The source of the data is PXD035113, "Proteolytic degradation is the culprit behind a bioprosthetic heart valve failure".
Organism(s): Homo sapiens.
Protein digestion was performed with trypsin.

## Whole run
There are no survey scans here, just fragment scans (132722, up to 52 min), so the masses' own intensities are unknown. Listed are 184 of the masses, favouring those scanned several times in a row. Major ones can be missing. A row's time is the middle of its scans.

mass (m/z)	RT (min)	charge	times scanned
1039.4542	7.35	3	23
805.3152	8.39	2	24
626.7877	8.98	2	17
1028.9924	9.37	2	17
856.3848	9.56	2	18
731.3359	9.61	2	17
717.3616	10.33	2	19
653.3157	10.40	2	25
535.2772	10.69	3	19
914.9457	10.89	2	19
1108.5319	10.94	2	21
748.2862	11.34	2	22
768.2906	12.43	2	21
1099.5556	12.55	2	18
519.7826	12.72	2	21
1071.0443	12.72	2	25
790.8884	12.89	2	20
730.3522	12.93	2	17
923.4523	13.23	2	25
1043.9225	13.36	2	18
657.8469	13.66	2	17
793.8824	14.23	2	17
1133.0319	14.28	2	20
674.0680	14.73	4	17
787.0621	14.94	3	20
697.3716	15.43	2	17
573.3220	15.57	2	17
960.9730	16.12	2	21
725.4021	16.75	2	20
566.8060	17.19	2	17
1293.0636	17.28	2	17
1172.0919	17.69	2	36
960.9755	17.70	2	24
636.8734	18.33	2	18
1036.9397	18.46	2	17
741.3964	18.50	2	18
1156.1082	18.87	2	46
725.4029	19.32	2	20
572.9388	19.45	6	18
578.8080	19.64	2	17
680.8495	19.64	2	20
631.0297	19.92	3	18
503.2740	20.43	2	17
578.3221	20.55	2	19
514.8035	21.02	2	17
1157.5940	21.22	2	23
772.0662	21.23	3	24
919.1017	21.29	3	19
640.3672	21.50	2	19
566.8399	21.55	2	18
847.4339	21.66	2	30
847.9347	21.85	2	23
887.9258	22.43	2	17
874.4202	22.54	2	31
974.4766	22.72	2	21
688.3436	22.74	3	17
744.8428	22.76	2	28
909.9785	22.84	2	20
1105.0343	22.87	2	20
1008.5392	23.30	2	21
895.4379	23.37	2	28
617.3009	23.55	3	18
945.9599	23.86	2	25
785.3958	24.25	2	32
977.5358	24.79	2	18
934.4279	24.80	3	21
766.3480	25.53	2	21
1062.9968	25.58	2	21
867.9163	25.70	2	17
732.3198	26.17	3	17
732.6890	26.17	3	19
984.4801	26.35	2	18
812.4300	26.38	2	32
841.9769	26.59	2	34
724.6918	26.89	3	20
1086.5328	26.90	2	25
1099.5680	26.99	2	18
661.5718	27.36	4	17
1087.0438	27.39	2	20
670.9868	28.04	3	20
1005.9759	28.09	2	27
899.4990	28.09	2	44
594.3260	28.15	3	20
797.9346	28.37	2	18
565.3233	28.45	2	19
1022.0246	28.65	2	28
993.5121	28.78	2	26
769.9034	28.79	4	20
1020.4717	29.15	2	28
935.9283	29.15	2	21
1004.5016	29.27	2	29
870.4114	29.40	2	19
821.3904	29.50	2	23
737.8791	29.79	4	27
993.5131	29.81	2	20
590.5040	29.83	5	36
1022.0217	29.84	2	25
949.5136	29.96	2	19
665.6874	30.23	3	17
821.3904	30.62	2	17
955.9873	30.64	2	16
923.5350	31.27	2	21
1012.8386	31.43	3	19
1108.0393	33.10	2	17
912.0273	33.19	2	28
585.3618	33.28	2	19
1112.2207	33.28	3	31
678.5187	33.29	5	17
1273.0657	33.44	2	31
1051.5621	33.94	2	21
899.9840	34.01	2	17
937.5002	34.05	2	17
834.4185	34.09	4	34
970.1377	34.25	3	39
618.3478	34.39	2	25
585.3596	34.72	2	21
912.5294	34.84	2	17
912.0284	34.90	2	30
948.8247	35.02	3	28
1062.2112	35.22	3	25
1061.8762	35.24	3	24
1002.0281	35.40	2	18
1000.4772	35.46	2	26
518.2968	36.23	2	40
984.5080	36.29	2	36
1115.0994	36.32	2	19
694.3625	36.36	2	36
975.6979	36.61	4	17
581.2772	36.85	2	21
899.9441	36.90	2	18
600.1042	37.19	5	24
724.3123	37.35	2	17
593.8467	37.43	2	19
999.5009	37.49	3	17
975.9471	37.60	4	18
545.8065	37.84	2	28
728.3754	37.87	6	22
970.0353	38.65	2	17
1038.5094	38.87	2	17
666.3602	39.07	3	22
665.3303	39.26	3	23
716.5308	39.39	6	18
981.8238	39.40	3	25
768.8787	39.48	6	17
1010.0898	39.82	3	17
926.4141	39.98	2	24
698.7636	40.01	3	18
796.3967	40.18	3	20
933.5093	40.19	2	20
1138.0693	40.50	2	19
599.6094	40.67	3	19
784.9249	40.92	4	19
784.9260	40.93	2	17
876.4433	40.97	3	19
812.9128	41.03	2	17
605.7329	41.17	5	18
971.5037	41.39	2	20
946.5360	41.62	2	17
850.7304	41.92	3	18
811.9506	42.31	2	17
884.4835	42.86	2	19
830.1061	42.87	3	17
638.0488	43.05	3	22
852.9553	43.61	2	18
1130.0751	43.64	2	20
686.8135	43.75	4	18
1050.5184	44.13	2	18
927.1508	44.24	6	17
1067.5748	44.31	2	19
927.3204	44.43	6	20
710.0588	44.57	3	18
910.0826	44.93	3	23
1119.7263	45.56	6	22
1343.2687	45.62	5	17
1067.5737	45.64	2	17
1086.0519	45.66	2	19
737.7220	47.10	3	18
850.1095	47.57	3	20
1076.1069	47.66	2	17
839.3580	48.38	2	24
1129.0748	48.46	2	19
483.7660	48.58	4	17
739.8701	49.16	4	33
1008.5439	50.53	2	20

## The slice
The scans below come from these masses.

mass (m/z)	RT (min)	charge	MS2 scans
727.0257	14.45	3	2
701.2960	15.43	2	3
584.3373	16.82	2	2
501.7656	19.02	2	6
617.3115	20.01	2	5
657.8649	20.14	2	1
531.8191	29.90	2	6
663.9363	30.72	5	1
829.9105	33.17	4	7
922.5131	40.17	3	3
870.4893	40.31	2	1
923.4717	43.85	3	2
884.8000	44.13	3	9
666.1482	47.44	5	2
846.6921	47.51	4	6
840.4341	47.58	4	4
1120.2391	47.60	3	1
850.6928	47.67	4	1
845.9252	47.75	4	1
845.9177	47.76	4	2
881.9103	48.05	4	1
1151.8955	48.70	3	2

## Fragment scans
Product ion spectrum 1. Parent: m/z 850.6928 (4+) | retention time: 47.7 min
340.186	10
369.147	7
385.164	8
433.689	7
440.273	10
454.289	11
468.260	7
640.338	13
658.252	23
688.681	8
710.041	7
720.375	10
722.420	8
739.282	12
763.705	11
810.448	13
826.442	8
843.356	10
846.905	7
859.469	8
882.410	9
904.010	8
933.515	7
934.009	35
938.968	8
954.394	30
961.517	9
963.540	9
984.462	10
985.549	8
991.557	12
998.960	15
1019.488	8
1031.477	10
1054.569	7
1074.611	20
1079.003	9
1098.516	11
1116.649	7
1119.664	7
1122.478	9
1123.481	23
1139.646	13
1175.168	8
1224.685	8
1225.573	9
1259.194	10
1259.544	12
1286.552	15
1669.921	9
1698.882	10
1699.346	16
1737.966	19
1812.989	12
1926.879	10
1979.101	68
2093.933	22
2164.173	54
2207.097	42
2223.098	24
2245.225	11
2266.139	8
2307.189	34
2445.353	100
Proposed peptides:
  NPSDPM(+15.99)PQAPALWIETTAYALLHLLLH(+57.02)EGK (prob. 20%)
  NPSDPM(+15.99)PQAPALWIETTAYALLHLLLHE(+57.02)GK (prob. 10%)
  NP(+15.99)SDPMPQAPALWIETTAYALLHLLLH(+57.02)EGK (prob. 5%)
The fragments leave the site open.
Peak identities under the best match: y5 (640.338), b6 (658.252), y16^2 (933.515), b9 (954.394), y8-H2O (985.549), y9 (1116.649), b11 (1122.478), y19^2 (1139.646), y20^2 (1175.168), y22^2 (1259.194), y17 (1979.101)

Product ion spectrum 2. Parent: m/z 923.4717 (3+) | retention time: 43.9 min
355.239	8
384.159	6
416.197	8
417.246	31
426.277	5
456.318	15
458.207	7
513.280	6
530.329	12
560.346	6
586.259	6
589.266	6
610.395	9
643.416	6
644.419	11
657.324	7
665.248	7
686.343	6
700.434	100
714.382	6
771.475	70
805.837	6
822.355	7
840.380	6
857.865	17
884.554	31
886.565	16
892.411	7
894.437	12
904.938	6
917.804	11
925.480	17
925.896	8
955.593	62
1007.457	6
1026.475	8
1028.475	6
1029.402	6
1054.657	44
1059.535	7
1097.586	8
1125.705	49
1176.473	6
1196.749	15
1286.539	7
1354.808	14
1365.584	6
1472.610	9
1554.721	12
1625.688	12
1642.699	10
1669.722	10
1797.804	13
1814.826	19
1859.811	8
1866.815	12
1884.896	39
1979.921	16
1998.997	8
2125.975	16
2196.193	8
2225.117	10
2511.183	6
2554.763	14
Proposed peptides:
  EKYC(+57.02)TFNDDIQGTAAVALAGLLAAQK (prob. 90%)
Peak identities: y4 (417.246), y5 (530.329), y6 (643.416), y7 (700.434), y8 (771.475), b14^2 (822.355), b15^2 (857.865), y9 (884.554), precursor-NH3^3 (917.804), y10 (955.593), b19-NH3^2 (1026.475), y11 (1054.657), y12 (1125.705), y13 (1196.749), b10 (1286.539), y15 (1354.808), b14-H2O (1625.688), b17-H2O (1866.815), b18-H2O (1979.921), b20 (2125.975)

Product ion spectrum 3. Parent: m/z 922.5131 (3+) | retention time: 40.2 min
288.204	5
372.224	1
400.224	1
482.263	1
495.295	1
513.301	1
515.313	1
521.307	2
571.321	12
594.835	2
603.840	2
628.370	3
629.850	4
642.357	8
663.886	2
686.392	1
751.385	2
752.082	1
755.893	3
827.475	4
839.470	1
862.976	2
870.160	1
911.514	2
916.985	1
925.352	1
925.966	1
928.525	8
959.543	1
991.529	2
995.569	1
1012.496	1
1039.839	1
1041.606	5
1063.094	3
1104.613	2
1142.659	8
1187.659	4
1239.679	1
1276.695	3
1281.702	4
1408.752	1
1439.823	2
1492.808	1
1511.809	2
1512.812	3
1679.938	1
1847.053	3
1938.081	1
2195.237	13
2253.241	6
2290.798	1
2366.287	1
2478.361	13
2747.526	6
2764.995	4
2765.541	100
Proposed peptides:
  ASAGLLGAHAAAITAYALTLTK(+57.02)APADLR (prob. 90%)
Peak identities: y2 (288.204), a5 (372.224), b5 (400.224), b6-H2O (495.295), b6 (513.301), y9^2 (521.307), y5 (571.321), y11^2 (628.370), b15-H2O^2 (629.850), y6 (642.357), y12^2 (663.886), b17^2 (755.893), y7 (827.475), b19^2 (862.976), y8 (928.525), b12 (991.529), y9 (1041.606), y20^2 (1063.094), b13 (1104.613), y10 (1142.659), b14-H2O (1187.659), b26^2 (1239.679), b15 (1276.695), b17-H2O (1492.808), b23 (2195.237), y22 (2253.241), y23 (2366.287), b26 (2478.361), precursor (2765.541)

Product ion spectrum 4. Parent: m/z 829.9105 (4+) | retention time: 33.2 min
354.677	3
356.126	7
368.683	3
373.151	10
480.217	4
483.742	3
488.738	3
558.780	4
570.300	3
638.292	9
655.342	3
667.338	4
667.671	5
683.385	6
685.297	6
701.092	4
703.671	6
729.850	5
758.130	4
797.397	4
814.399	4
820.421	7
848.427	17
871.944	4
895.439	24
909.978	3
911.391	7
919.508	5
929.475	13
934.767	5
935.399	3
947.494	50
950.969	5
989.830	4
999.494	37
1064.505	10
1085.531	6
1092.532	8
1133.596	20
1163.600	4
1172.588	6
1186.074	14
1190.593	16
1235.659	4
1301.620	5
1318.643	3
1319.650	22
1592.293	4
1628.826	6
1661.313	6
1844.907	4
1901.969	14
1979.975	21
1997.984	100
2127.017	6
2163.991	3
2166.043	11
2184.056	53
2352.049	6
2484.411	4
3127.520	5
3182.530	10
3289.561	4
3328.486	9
Proposed peptides:
  VDHQTGPIVWGEPGTNGQHAFYQ(+0.98)LIHQGTK (prob. 60%)
  VDHQTGPIVWGEPGTN(+0.98)GQHAFYQLIHQGTK (prob. 15%)
  VDHQTGPIVWGEPGTNGQ(+0.98)HAFYQLIHQGTK (prob. 10%)
The fragments leave the site open.
Peak identities under the best match: int WGE (373.151), b4 (480.217), b10-NH3^2 (558.780), y5 (570.300), b6 (638.292), y6 (683.385), b8 (848.427), y15^2 (871.944), b9-H2O (929.475), b9 (947.494), y17^2 (950.969), y18^2 (999.494), y20^2 (1092.532), b10 (1133.596), b11-H2O (1172.588), b11 (1190.593), y10 (1235.659), b12-H2O (1301.620), b12 (1319.650), y14 (1628.826), y18-H2O (1979.975), y18 (1997.984), y19 (2127.017), y20-H2O (2166.043), y20 (2184.056)

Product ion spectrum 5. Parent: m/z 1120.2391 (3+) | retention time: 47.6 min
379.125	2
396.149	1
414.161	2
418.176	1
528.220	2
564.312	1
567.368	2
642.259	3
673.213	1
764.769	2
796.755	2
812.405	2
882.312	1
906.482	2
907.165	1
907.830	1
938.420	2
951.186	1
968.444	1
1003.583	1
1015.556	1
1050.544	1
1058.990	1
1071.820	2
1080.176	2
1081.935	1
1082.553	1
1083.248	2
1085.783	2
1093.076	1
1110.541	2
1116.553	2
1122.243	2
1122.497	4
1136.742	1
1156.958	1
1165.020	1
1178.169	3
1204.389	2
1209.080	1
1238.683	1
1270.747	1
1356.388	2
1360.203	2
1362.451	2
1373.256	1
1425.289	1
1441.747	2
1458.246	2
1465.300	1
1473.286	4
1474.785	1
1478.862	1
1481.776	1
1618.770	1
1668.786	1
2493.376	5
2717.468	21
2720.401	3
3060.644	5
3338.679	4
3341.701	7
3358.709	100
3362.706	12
Proposed peptides: unassigned

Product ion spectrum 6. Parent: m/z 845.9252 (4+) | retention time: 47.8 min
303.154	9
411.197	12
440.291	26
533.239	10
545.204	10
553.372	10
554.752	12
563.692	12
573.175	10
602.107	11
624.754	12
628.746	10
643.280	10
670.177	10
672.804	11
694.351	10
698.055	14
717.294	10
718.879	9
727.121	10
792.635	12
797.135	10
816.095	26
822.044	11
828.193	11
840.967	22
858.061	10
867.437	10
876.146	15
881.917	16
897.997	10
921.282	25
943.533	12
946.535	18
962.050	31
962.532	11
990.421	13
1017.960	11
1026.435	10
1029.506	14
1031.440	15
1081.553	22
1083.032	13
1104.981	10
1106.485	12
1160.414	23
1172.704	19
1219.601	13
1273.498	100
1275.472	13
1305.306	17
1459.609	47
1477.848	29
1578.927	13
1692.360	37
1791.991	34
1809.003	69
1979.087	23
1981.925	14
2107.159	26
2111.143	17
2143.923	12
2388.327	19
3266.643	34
Proposed peptides:
  NPSDPM(+15.99)PQAPALWIETTAYALLHLLLHEGK, carrying a calcium ion in place of two protons (+37.947 Da) at an undetermined site (prob. 20%)
  NP(+15.99)SDPMPQAPALWIETTAYALLHLLLHEGK plus a calcium ion in place of two protons (+37.947 Da), site not determined (prob. 5%)
  NPSDPMPQAP(+15.99)ALWIETTAYALLHLLLHEGK and a calcium ion in place of two protons (+37.947 Da), position not fixed by the fragments (prob. 5%)
  NPSDP(+15.99)MPQAPALWIETTAYALLHLLLHEGK and a calcium ion in place of two protons (+37.947 Da), position not fixed by the fragments (prob. 5%)
The fragments leave the site open.
Peak identities under the best match: y8 (946.535), b11 (1160.414), y10 (1172.704), b12 (1273.498), b13 (1459.609), y13 (1477.848), y14 (1578.927), y16-NH3 (1791.991), y16 (1809.003), y29 (3266.643)

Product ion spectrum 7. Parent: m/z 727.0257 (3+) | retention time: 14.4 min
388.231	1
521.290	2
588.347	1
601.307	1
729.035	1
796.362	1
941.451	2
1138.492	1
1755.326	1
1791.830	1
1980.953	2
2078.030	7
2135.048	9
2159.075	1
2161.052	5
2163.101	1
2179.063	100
Proposed peptides:
  TPVSDRVTK(+57.02)C(+57.02)C(+57.02)TESLVNR (prob. 25%)
  TPVSD(+57.02)RVTKC(+57.02)C(+57.02)TESLVNR (prob. 10%)
The fragments leave the site open.
Peak identities under the best match: y3 (388.231), b9^2 (521.290), y5 (588.347), b10^2 (601.307), b13^2 (796.362), y15^2 (941.451), y9 (1138.492), b15 (1791.830), y16 (1980.953), y17 (2078.030), precursor (2179.063)

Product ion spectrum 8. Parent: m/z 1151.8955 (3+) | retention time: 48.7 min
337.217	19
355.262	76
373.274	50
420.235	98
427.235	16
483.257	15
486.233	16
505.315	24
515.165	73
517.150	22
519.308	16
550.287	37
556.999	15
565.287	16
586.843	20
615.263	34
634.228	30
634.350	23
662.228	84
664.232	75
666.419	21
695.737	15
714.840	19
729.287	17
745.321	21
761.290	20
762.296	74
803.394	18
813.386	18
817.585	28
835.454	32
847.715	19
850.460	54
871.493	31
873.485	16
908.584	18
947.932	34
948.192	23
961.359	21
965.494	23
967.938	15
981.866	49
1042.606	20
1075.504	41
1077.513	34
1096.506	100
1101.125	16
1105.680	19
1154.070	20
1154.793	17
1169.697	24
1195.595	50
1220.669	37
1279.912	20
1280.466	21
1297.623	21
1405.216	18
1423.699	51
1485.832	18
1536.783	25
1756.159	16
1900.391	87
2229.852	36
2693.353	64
Proposed peptides:
  (-17.03)-QC(+57.02)DQFVAEYEPVLIEILVEVMDPSFVC(+57.02)LK (prob. 90%)
Peak identities: y3 (420.235), b4 (515.165), a5 (634.228), b5 (662.228), b6 (761.290), y7 (850.460), b8 (961.359), y8 (965.494), y9 (1096.506), y10 (1195.595), y12 (1423.699), y13 (1536.783), y23 (2693.353)

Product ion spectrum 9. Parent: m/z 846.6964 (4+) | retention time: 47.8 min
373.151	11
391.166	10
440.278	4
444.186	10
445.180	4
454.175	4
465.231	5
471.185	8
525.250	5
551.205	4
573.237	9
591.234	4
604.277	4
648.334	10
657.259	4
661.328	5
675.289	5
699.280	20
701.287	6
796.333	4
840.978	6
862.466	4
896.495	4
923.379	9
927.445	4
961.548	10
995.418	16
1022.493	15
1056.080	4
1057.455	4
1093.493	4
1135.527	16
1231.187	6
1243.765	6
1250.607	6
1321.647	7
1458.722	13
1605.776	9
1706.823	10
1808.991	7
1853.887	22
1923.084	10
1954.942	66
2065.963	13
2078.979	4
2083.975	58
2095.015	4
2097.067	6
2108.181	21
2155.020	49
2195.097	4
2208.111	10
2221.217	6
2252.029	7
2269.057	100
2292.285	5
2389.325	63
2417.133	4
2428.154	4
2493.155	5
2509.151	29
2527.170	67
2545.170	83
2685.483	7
Proposed peptides:
  (+57.02)-NPSDPMPQAPALWIETTAYALLHLLLHEGK (prob. 35%)
Peak identities: b4 (471.185), b5-NH3 (551.205), b6 (699.280), b7 (796.333), y16-NH3^2 (896.495), y17^2 (961.548), b9 (995.418), y11 (1243.765), y16 (1808.991), y18 (2108.181), y19 (2221.217), y20 (2292.285), y21 (2389.325), y24 (2685.483)

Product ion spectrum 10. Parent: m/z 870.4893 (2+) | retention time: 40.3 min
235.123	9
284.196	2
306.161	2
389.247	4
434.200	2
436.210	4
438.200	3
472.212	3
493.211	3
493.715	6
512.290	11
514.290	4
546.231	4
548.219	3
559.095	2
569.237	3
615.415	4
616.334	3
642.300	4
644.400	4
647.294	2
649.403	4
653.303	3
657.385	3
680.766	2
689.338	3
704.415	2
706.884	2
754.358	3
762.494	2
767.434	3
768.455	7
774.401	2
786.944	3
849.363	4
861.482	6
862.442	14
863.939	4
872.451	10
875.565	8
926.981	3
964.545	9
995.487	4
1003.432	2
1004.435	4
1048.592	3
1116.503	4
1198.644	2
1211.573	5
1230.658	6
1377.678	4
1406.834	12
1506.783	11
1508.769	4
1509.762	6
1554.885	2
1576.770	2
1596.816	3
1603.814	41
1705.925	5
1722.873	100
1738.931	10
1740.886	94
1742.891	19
Proposed peptides:
  WFTETSIILFLNKK (prob. 90%)
Peak identities: a2 (306.161), y3 (389.247), b4-H2O (546.231), y11-H2O^2 (644.400), b5-H2O (647.294), y5 (649.403), y6 (762.494), y13-H2O^2 (768.455), precursor-H2O^2 (861.482), y7 (875.565), y12 (1406.834)

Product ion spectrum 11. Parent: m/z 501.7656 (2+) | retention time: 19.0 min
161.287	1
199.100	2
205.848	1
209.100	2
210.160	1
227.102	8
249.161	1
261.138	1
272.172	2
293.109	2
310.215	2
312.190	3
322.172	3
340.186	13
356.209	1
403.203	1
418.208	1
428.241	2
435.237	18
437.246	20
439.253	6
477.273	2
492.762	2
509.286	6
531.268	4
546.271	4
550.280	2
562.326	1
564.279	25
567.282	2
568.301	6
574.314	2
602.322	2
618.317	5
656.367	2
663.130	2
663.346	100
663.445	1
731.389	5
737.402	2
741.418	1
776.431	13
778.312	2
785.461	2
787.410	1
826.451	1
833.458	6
Proposed peptides:
  EPLPEYVR (prob. 80%)
Peak identities: b2 (227.102), a3 (312.190), b3-H2O (322.172), b3 (340.186), y7-H2O^2 (428.241), b4 (437.246), precursor-H2O^2 (492.762), y5 (663.346), y6 (776.431)

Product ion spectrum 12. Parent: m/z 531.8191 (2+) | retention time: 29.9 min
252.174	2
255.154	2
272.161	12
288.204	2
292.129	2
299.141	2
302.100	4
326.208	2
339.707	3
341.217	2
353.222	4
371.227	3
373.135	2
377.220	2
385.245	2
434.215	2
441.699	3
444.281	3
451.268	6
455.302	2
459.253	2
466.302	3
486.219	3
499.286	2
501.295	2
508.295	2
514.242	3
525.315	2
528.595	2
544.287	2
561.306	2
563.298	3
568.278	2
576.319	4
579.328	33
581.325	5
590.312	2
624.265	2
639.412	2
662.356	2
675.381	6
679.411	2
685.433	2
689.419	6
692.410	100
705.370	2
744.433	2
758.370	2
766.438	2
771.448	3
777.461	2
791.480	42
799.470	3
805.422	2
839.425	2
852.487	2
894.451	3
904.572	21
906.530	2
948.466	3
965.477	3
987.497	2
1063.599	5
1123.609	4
Proposed peptides:
  SALVLQYLR (prob. 99%)
Peak identities: b3 (272.161), y2 (288.204), int QY (292.129), int VLQ (341.217), b4-H2O (353.222), b4 (371.227), y3 (451.268), b5-H2O (466.302), y4 (579.328), y5-NH3 (675.381), y5 (692.410), y6 (791.480), y7 (904.572)

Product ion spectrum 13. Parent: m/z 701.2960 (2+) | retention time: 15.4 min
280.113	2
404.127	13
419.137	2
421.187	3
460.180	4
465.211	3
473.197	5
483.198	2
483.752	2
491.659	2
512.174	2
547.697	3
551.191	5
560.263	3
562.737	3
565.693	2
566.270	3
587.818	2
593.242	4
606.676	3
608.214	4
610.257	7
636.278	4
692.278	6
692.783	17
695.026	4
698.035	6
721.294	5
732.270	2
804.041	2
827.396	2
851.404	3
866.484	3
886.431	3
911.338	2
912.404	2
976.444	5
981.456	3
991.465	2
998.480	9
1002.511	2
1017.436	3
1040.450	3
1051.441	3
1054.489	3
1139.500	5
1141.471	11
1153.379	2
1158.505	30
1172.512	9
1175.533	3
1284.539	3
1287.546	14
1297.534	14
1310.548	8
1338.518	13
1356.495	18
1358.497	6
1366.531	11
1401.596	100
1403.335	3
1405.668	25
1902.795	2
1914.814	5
Proposed peptides: no reliable match

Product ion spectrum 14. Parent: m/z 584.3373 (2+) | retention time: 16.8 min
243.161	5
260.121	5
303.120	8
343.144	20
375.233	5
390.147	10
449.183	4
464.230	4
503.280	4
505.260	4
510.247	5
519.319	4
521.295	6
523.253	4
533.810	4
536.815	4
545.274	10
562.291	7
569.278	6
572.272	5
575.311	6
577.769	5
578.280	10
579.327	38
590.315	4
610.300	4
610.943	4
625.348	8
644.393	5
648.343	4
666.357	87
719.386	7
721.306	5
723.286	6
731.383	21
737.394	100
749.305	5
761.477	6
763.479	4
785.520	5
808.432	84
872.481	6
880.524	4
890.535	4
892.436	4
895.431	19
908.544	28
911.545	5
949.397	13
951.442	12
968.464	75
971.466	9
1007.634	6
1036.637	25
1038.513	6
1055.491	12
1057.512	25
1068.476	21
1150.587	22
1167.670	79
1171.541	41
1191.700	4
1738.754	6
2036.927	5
Proposed peptides:
  MKFTRPLFK (prob. 90%)
Peak identities: y6 (761.477), y7-H2O (890.535), y7 (908.544), y8 (1036.637), precursor (1167.670)

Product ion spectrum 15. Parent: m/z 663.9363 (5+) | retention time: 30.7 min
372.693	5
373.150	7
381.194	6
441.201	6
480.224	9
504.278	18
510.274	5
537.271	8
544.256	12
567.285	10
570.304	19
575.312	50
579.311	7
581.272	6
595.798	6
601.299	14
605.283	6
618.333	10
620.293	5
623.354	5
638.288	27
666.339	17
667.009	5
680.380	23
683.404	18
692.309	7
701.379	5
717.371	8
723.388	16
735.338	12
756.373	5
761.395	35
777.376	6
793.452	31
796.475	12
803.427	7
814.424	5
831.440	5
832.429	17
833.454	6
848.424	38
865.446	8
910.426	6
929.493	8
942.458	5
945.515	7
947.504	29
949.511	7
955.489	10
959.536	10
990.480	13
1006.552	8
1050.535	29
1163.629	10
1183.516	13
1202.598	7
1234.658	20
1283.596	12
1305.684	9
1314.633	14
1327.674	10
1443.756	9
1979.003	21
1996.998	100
Proposed peptides:
  VDHQTGPIVWGEPGTNGQHAFYQLIHQGTK (prob. 90%)
Peak identities: int WGE (373.150), b4 (480.224), b10^2 (567.285), y5 (570.304), b5 (581.272), b11^2 (595.798), b6 (638.288), y18^3 (666.339), b7 (735.338), y7 (796.475), y14^2 (814.424), b8 (848.424), b9-H2O (929.493), b9 (947.504), y18-NH3^2 (990.480), y10 (1234.658), y11 (1305.684), y18-H2O (1979.003), y18 (1996.998)

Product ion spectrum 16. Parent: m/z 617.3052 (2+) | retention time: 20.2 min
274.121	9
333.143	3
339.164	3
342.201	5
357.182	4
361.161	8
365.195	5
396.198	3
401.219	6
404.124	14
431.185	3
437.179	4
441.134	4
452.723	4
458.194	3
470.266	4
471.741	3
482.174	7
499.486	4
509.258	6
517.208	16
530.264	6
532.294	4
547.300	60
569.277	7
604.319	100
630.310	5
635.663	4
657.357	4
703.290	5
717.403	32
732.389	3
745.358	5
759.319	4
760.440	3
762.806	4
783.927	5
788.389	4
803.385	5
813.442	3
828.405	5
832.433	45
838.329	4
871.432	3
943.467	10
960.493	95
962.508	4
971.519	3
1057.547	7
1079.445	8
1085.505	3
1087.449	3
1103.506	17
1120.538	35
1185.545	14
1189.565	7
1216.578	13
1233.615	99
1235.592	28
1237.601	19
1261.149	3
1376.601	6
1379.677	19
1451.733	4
Proposed peptides:
  LC(+57.02)QDLGPGAFR (prob. 99%)
Peak identities: b2 (274.121), int C(+57.02)QD (404.124), y9-H2O^2 (471.741), b4 (517.208), y5-NH3 (530.264), y5 (547.300), y6 (604.319), y7 (717.403), y8 (832.433), y9-NH3 (943.467), y9 (960.493), y10-NH3 (1103.506), y10 (1120.538)

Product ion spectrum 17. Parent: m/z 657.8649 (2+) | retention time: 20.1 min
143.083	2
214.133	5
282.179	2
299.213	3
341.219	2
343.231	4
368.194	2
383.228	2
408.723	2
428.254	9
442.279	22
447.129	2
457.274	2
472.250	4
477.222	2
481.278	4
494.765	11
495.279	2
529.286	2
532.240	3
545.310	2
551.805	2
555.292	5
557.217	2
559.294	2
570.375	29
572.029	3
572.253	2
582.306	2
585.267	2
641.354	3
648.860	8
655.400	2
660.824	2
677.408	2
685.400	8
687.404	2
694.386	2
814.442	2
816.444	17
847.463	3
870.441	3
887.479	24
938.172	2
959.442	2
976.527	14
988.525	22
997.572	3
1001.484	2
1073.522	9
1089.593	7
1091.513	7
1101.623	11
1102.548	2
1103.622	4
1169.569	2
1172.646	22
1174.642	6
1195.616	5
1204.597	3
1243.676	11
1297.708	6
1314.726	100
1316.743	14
Proposed peptides:
  AAALTAMDKPLGR (prob. 99%)
Peak identities: b2 (143.083), y7^2 (408.723), b5 (428.254), y4 (442.279), b6-H2O (481.278), y9^2 (494.765), y5 (570.375), precursor-H2O^2 (648.860), y6 (685.400), y7 (816.444), y8-NH3 (870.441), y8 (887.479), y9 (988.525), y10 (1101.623), y11 (1172.646), y12 (1243.676), precursor (1314.726)

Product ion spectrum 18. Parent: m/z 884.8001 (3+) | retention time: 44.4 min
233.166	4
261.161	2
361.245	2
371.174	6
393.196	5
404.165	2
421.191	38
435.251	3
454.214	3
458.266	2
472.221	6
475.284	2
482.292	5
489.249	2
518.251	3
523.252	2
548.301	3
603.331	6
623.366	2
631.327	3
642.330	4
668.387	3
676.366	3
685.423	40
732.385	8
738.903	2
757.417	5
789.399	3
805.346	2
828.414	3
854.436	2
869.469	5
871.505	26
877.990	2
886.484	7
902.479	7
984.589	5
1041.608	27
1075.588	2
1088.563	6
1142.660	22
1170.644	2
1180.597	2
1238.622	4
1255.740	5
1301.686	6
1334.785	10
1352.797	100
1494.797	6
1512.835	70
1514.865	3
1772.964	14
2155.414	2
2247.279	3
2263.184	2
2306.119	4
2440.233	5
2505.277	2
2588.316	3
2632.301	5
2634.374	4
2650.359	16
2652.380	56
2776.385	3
Proposed peptides:
  VIH(+57.02)DNFGIVEGLMTTVHAITATQK (prob. 20%)
  VIHD(+57.02)NFGIVEGLMTTVHAITATQK (prob. 10%)
  VIHDNFGIVE(+57.02)GLMTTVHAITATQK (prob. 5%)
  (+57.02)-VIHDNFGIVEGLMTTVHAITATQK (prob. 5%)
The fragments leave the site open.
Peak identities under the best match: y8^2 (435.251), y5 (548.301), y12-H2O^2 (642.330), b12^2 (676.366), y8 (869.469), y11 (1170.644), b22-H2O^2 (1180.597), b11 (1238.622), y12 (1301.686), y22 (2440.233), precursor (2652.380)

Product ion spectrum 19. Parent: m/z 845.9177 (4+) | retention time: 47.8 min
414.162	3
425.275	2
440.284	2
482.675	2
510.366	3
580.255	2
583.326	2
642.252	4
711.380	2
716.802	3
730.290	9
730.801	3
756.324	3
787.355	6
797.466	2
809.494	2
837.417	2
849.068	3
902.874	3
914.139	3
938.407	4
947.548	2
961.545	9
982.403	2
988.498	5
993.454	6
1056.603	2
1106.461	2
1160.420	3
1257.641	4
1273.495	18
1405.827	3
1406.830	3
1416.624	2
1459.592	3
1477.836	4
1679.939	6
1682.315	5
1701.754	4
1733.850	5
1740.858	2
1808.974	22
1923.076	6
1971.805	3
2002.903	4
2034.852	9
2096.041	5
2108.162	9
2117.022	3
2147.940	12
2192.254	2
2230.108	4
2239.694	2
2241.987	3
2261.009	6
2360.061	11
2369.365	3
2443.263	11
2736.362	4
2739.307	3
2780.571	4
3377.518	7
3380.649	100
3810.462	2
Proposed peptides:
  NPSDPM(+15.99)PQAPALWIETTAYALLHLLLHEGK + a calcium ion in place of two protons (+37.947 Da) (site open) (prob. 20%)
  NP(+15.99)SDPMPQAPALWIETTAYALLHLLLHEGK with a calcium ion in place of two protons (+37.947 Da); the site is not settled (prob. 5%)
The fragments leave the site open.
Peak identities under the best match: y5 (583.326), y7 (809.494), y17^2 (961.545), b11 (1160.420), b12 (1273.495), y12 (1406.830), b13 (1459.592), y13 (1477.836), y15 (1679.939), b15 (1701.754), y16 (1808.974), y18 (2108.162), precursor (3380.649)

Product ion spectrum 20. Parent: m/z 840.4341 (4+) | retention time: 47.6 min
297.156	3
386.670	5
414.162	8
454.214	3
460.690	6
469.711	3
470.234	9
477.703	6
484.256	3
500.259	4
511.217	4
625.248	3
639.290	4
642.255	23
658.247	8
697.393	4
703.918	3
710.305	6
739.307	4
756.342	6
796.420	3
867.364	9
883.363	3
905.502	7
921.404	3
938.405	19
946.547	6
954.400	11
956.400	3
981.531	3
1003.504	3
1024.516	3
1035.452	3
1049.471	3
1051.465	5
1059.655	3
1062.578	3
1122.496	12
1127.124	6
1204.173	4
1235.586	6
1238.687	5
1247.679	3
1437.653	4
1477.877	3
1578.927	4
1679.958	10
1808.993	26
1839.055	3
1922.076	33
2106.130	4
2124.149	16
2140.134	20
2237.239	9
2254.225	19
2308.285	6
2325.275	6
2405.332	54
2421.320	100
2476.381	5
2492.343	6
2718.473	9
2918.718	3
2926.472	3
Proposed peptides:
  NPSDPM(+15.99)PQAPALW(+15.99)IETTAYALLHLLLHEGK (prob. 45%)
  NPSDPMP(+15.99)QAPALW(+15.99)IETTAYALLHLLLHEGK (prob. 40%)
The fragments leave the site open.
Peak identities under the best match: int PQA (297.156), b4 (414.162), y4 (470.234), int PALW(+15.99) (484.256), b5 (511.217), b6 (658.247), y12^2 (703.918), b8 (883.363), y8 (946.547), b9 (954.400), b10 (1051.465), y18^2 (1062.578), b11 (1122.496), b12 (1235.586), y22^2 (1238.687), b13 (1437.653), y13 (1477.877), y14 (1578.927), y15 (1679.958), y16 (1808.993), y17 (1922.076), y18-H2O (2106.130), y18 (2124.149), y19 (2237.239), y20 (2308.285), y21 (2405.332), y22 (2476.381)

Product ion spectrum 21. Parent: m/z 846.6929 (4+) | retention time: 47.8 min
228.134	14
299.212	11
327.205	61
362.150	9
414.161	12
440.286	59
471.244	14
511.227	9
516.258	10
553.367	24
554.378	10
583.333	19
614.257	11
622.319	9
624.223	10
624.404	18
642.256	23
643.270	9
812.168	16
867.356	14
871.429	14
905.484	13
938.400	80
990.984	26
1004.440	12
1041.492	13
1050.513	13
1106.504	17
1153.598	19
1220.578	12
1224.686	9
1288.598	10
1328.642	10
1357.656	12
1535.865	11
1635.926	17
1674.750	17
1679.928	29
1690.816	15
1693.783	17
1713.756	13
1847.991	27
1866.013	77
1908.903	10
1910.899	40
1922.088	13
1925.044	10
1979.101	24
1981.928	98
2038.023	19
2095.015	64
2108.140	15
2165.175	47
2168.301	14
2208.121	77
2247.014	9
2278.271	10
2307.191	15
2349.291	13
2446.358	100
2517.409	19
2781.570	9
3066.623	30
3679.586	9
Proposed peptides:
  NPSDPMPQAPALWIETTAYALLH(+57.02)LLLHEGK (prob. 15%)
  NPSDPMPQAPALWIETTAYALLHLLLH(+57.02)EGK (prob. 15%)
  NPSDPMPQAPALWIETTAYALLHLLLHE(+57.02)GK (prob. 5%)
The fragments leave the site open.
Peak identities under the best match: b4 (414.161), a6 (614.257), b6 (642.256), b8 (867.356), b9 (938.400), b11 (1106.504), y14 (1635.926), y16-H2O (1847.991), y16 (1866.013), y17 (1979.101), y18 (2165.175), y19 (2278.271), y20 (2349.291), y21 (2446.358), y22 (2517.409)

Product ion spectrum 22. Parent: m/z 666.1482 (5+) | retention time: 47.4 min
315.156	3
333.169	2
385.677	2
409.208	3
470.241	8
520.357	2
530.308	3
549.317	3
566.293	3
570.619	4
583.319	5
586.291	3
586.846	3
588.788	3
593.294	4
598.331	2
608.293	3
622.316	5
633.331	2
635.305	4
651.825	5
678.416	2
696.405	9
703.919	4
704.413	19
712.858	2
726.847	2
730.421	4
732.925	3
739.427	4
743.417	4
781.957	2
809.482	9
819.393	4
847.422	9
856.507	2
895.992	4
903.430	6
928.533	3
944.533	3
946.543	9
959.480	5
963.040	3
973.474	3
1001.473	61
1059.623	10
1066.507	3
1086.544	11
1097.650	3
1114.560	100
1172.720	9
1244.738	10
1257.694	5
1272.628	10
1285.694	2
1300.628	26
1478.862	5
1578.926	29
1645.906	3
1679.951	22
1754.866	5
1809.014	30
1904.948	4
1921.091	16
Proposed peptides:
  NPSDPMPQAPALWIETTAYALLHLLLHEGK (prob. 90%)
Peak identities: y4 (470.241), y5-NH3 (566.293), y5 (583.319), y6 (696.405), y12^2 (703.919), y13-H2O^2 (730.421), y13^2 (739.427), y7 (809.482), y16-H2O^2 (895.992), y8-H2O (928.533), y8 (946.543), y9 (1059.623), y10 (1172.720), y23-H2O^2 (1285.694), y14 (1578.926), y15 (1679.951), y16 (1809.014)

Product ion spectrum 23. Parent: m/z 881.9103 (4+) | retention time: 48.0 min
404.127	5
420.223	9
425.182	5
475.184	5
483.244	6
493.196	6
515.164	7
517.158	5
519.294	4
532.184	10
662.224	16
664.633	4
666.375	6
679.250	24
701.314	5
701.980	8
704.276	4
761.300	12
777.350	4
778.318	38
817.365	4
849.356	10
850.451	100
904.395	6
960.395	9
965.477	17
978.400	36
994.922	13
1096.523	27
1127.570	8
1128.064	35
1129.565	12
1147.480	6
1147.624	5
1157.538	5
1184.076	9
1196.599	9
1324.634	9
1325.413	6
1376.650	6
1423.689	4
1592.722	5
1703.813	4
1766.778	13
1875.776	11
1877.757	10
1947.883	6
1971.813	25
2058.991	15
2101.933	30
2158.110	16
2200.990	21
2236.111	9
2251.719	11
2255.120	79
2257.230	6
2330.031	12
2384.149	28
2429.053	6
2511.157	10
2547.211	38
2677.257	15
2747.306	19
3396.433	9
Proposed peptides:
  QC(+57.02)DQFVAEYEP(+15.99)VLIEILVEVMDPSFVC(+57.02)LK with a calcium ion in place of two protons (+37.947 Da) (unlocalised) (prob. 50%)
  QC(+57.02)DQFVAEYEPVLIEILVEVM(+15.99)DPSFVC(+57.02)LK + a calcium ion in place of two protons (+37.947 Da) (site open) (prob. 40%)
The fragments leave the site open.
Peak identities under the best match: b3 (404.127), y3 (420.223), y8^2 (483.244), int AEYE (493.196), b4-NH3 (515.164), y4 (519.294), b4 (532.184), b5-NH3 (662.224), y5 (666.375), b5 (679.250), b6-NH3 (761.300), b6 (778.318), b7 (849.356), y7 (850.451), b8-H2O (960.395), y8 (965.477), b8 (978.400), y9 (1096.523), y19^2 (1128.064), y20-NH3^2 (1184.076), y24^2 (1423.689), y19 (2255.120), b19 (2330.031), y20 (2384.149), y21 (2547.211), y23 (2747.306)

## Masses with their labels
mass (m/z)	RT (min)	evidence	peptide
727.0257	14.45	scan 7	TPVSDRVTK(+57.02)C(+57.02)C(+57.02)TESLVNR (only a guess)
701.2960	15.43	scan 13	no label
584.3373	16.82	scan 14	MKFTRPLFK
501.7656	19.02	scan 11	EPLPEYVR (uncertain)
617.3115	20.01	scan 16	LC(+57.02)QDLGPGAFR
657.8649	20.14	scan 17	AAALTAMDKPLGR
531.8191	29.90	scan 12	SALVLQYLR
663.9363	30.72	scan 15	VDHQTGPIVWGEPGTNGQHAFYQLIHQGTK
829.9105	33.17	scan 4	VDHQTGPIVWGEPGTNGQHAFYQ(+0.98)LIHQGTK (site uncertain)
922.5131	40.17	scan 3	ASAGLLGAHAAAITAYALTLTK(+57.02)APADLR
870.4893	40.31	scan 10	WFTETSIILFLNKK
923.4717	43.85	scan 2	EKYC(+57.02)TFNDDIQGTAAVALAGLLAAQK
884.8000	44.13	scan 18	VIH(+57.02)DNFGIVEGLMTTVHAITATQK (only a guess)
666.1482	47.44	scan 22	NPSDPMPQAPALWIETTAYALLHLLLHEGK
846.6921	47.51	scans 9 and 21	(+57.02)-NPSDPMPQAPALWIETTAYALLHLLLHEGK (only a guess)
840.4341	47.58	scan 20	NPSDPM(+15.99)PQAPALW(+15.99)IETTAYALLHLLLHEGK (site uncertain)
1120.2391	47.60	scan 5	no label
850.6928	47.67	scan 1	NPSDPM(+15.99)PQAPALWIETTAYALLHLLLH(+57.02)EGK (only a guess)
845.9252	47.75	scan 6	NPSDPM(+15.99)PQAPALWIETTAYALLHLLLHEGK with a calcium ion in place of two protons (+37.947 Da); the site is not settled (only a guess)
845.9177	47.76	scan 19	NPSDPM(+15.99)PQAPALWIETTAYALLHLLLHEGK + a calcium ion in place of two protons (+37.947 Da) (site open) (only a guess)
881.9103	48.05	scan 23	QC(+57.02)DQFVAEYEP(+15.99)VLIEILVEVMDPSFVC(+57.02)LK and a calcium ion in place of two protons (+37.947 Da), position not fixed by the fragments (site uncertain)
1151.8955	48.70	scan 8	(-17.03)-QC(+57.02)DQFVAEYEPVLIEILVEVMDPSFVC(+57.02)LK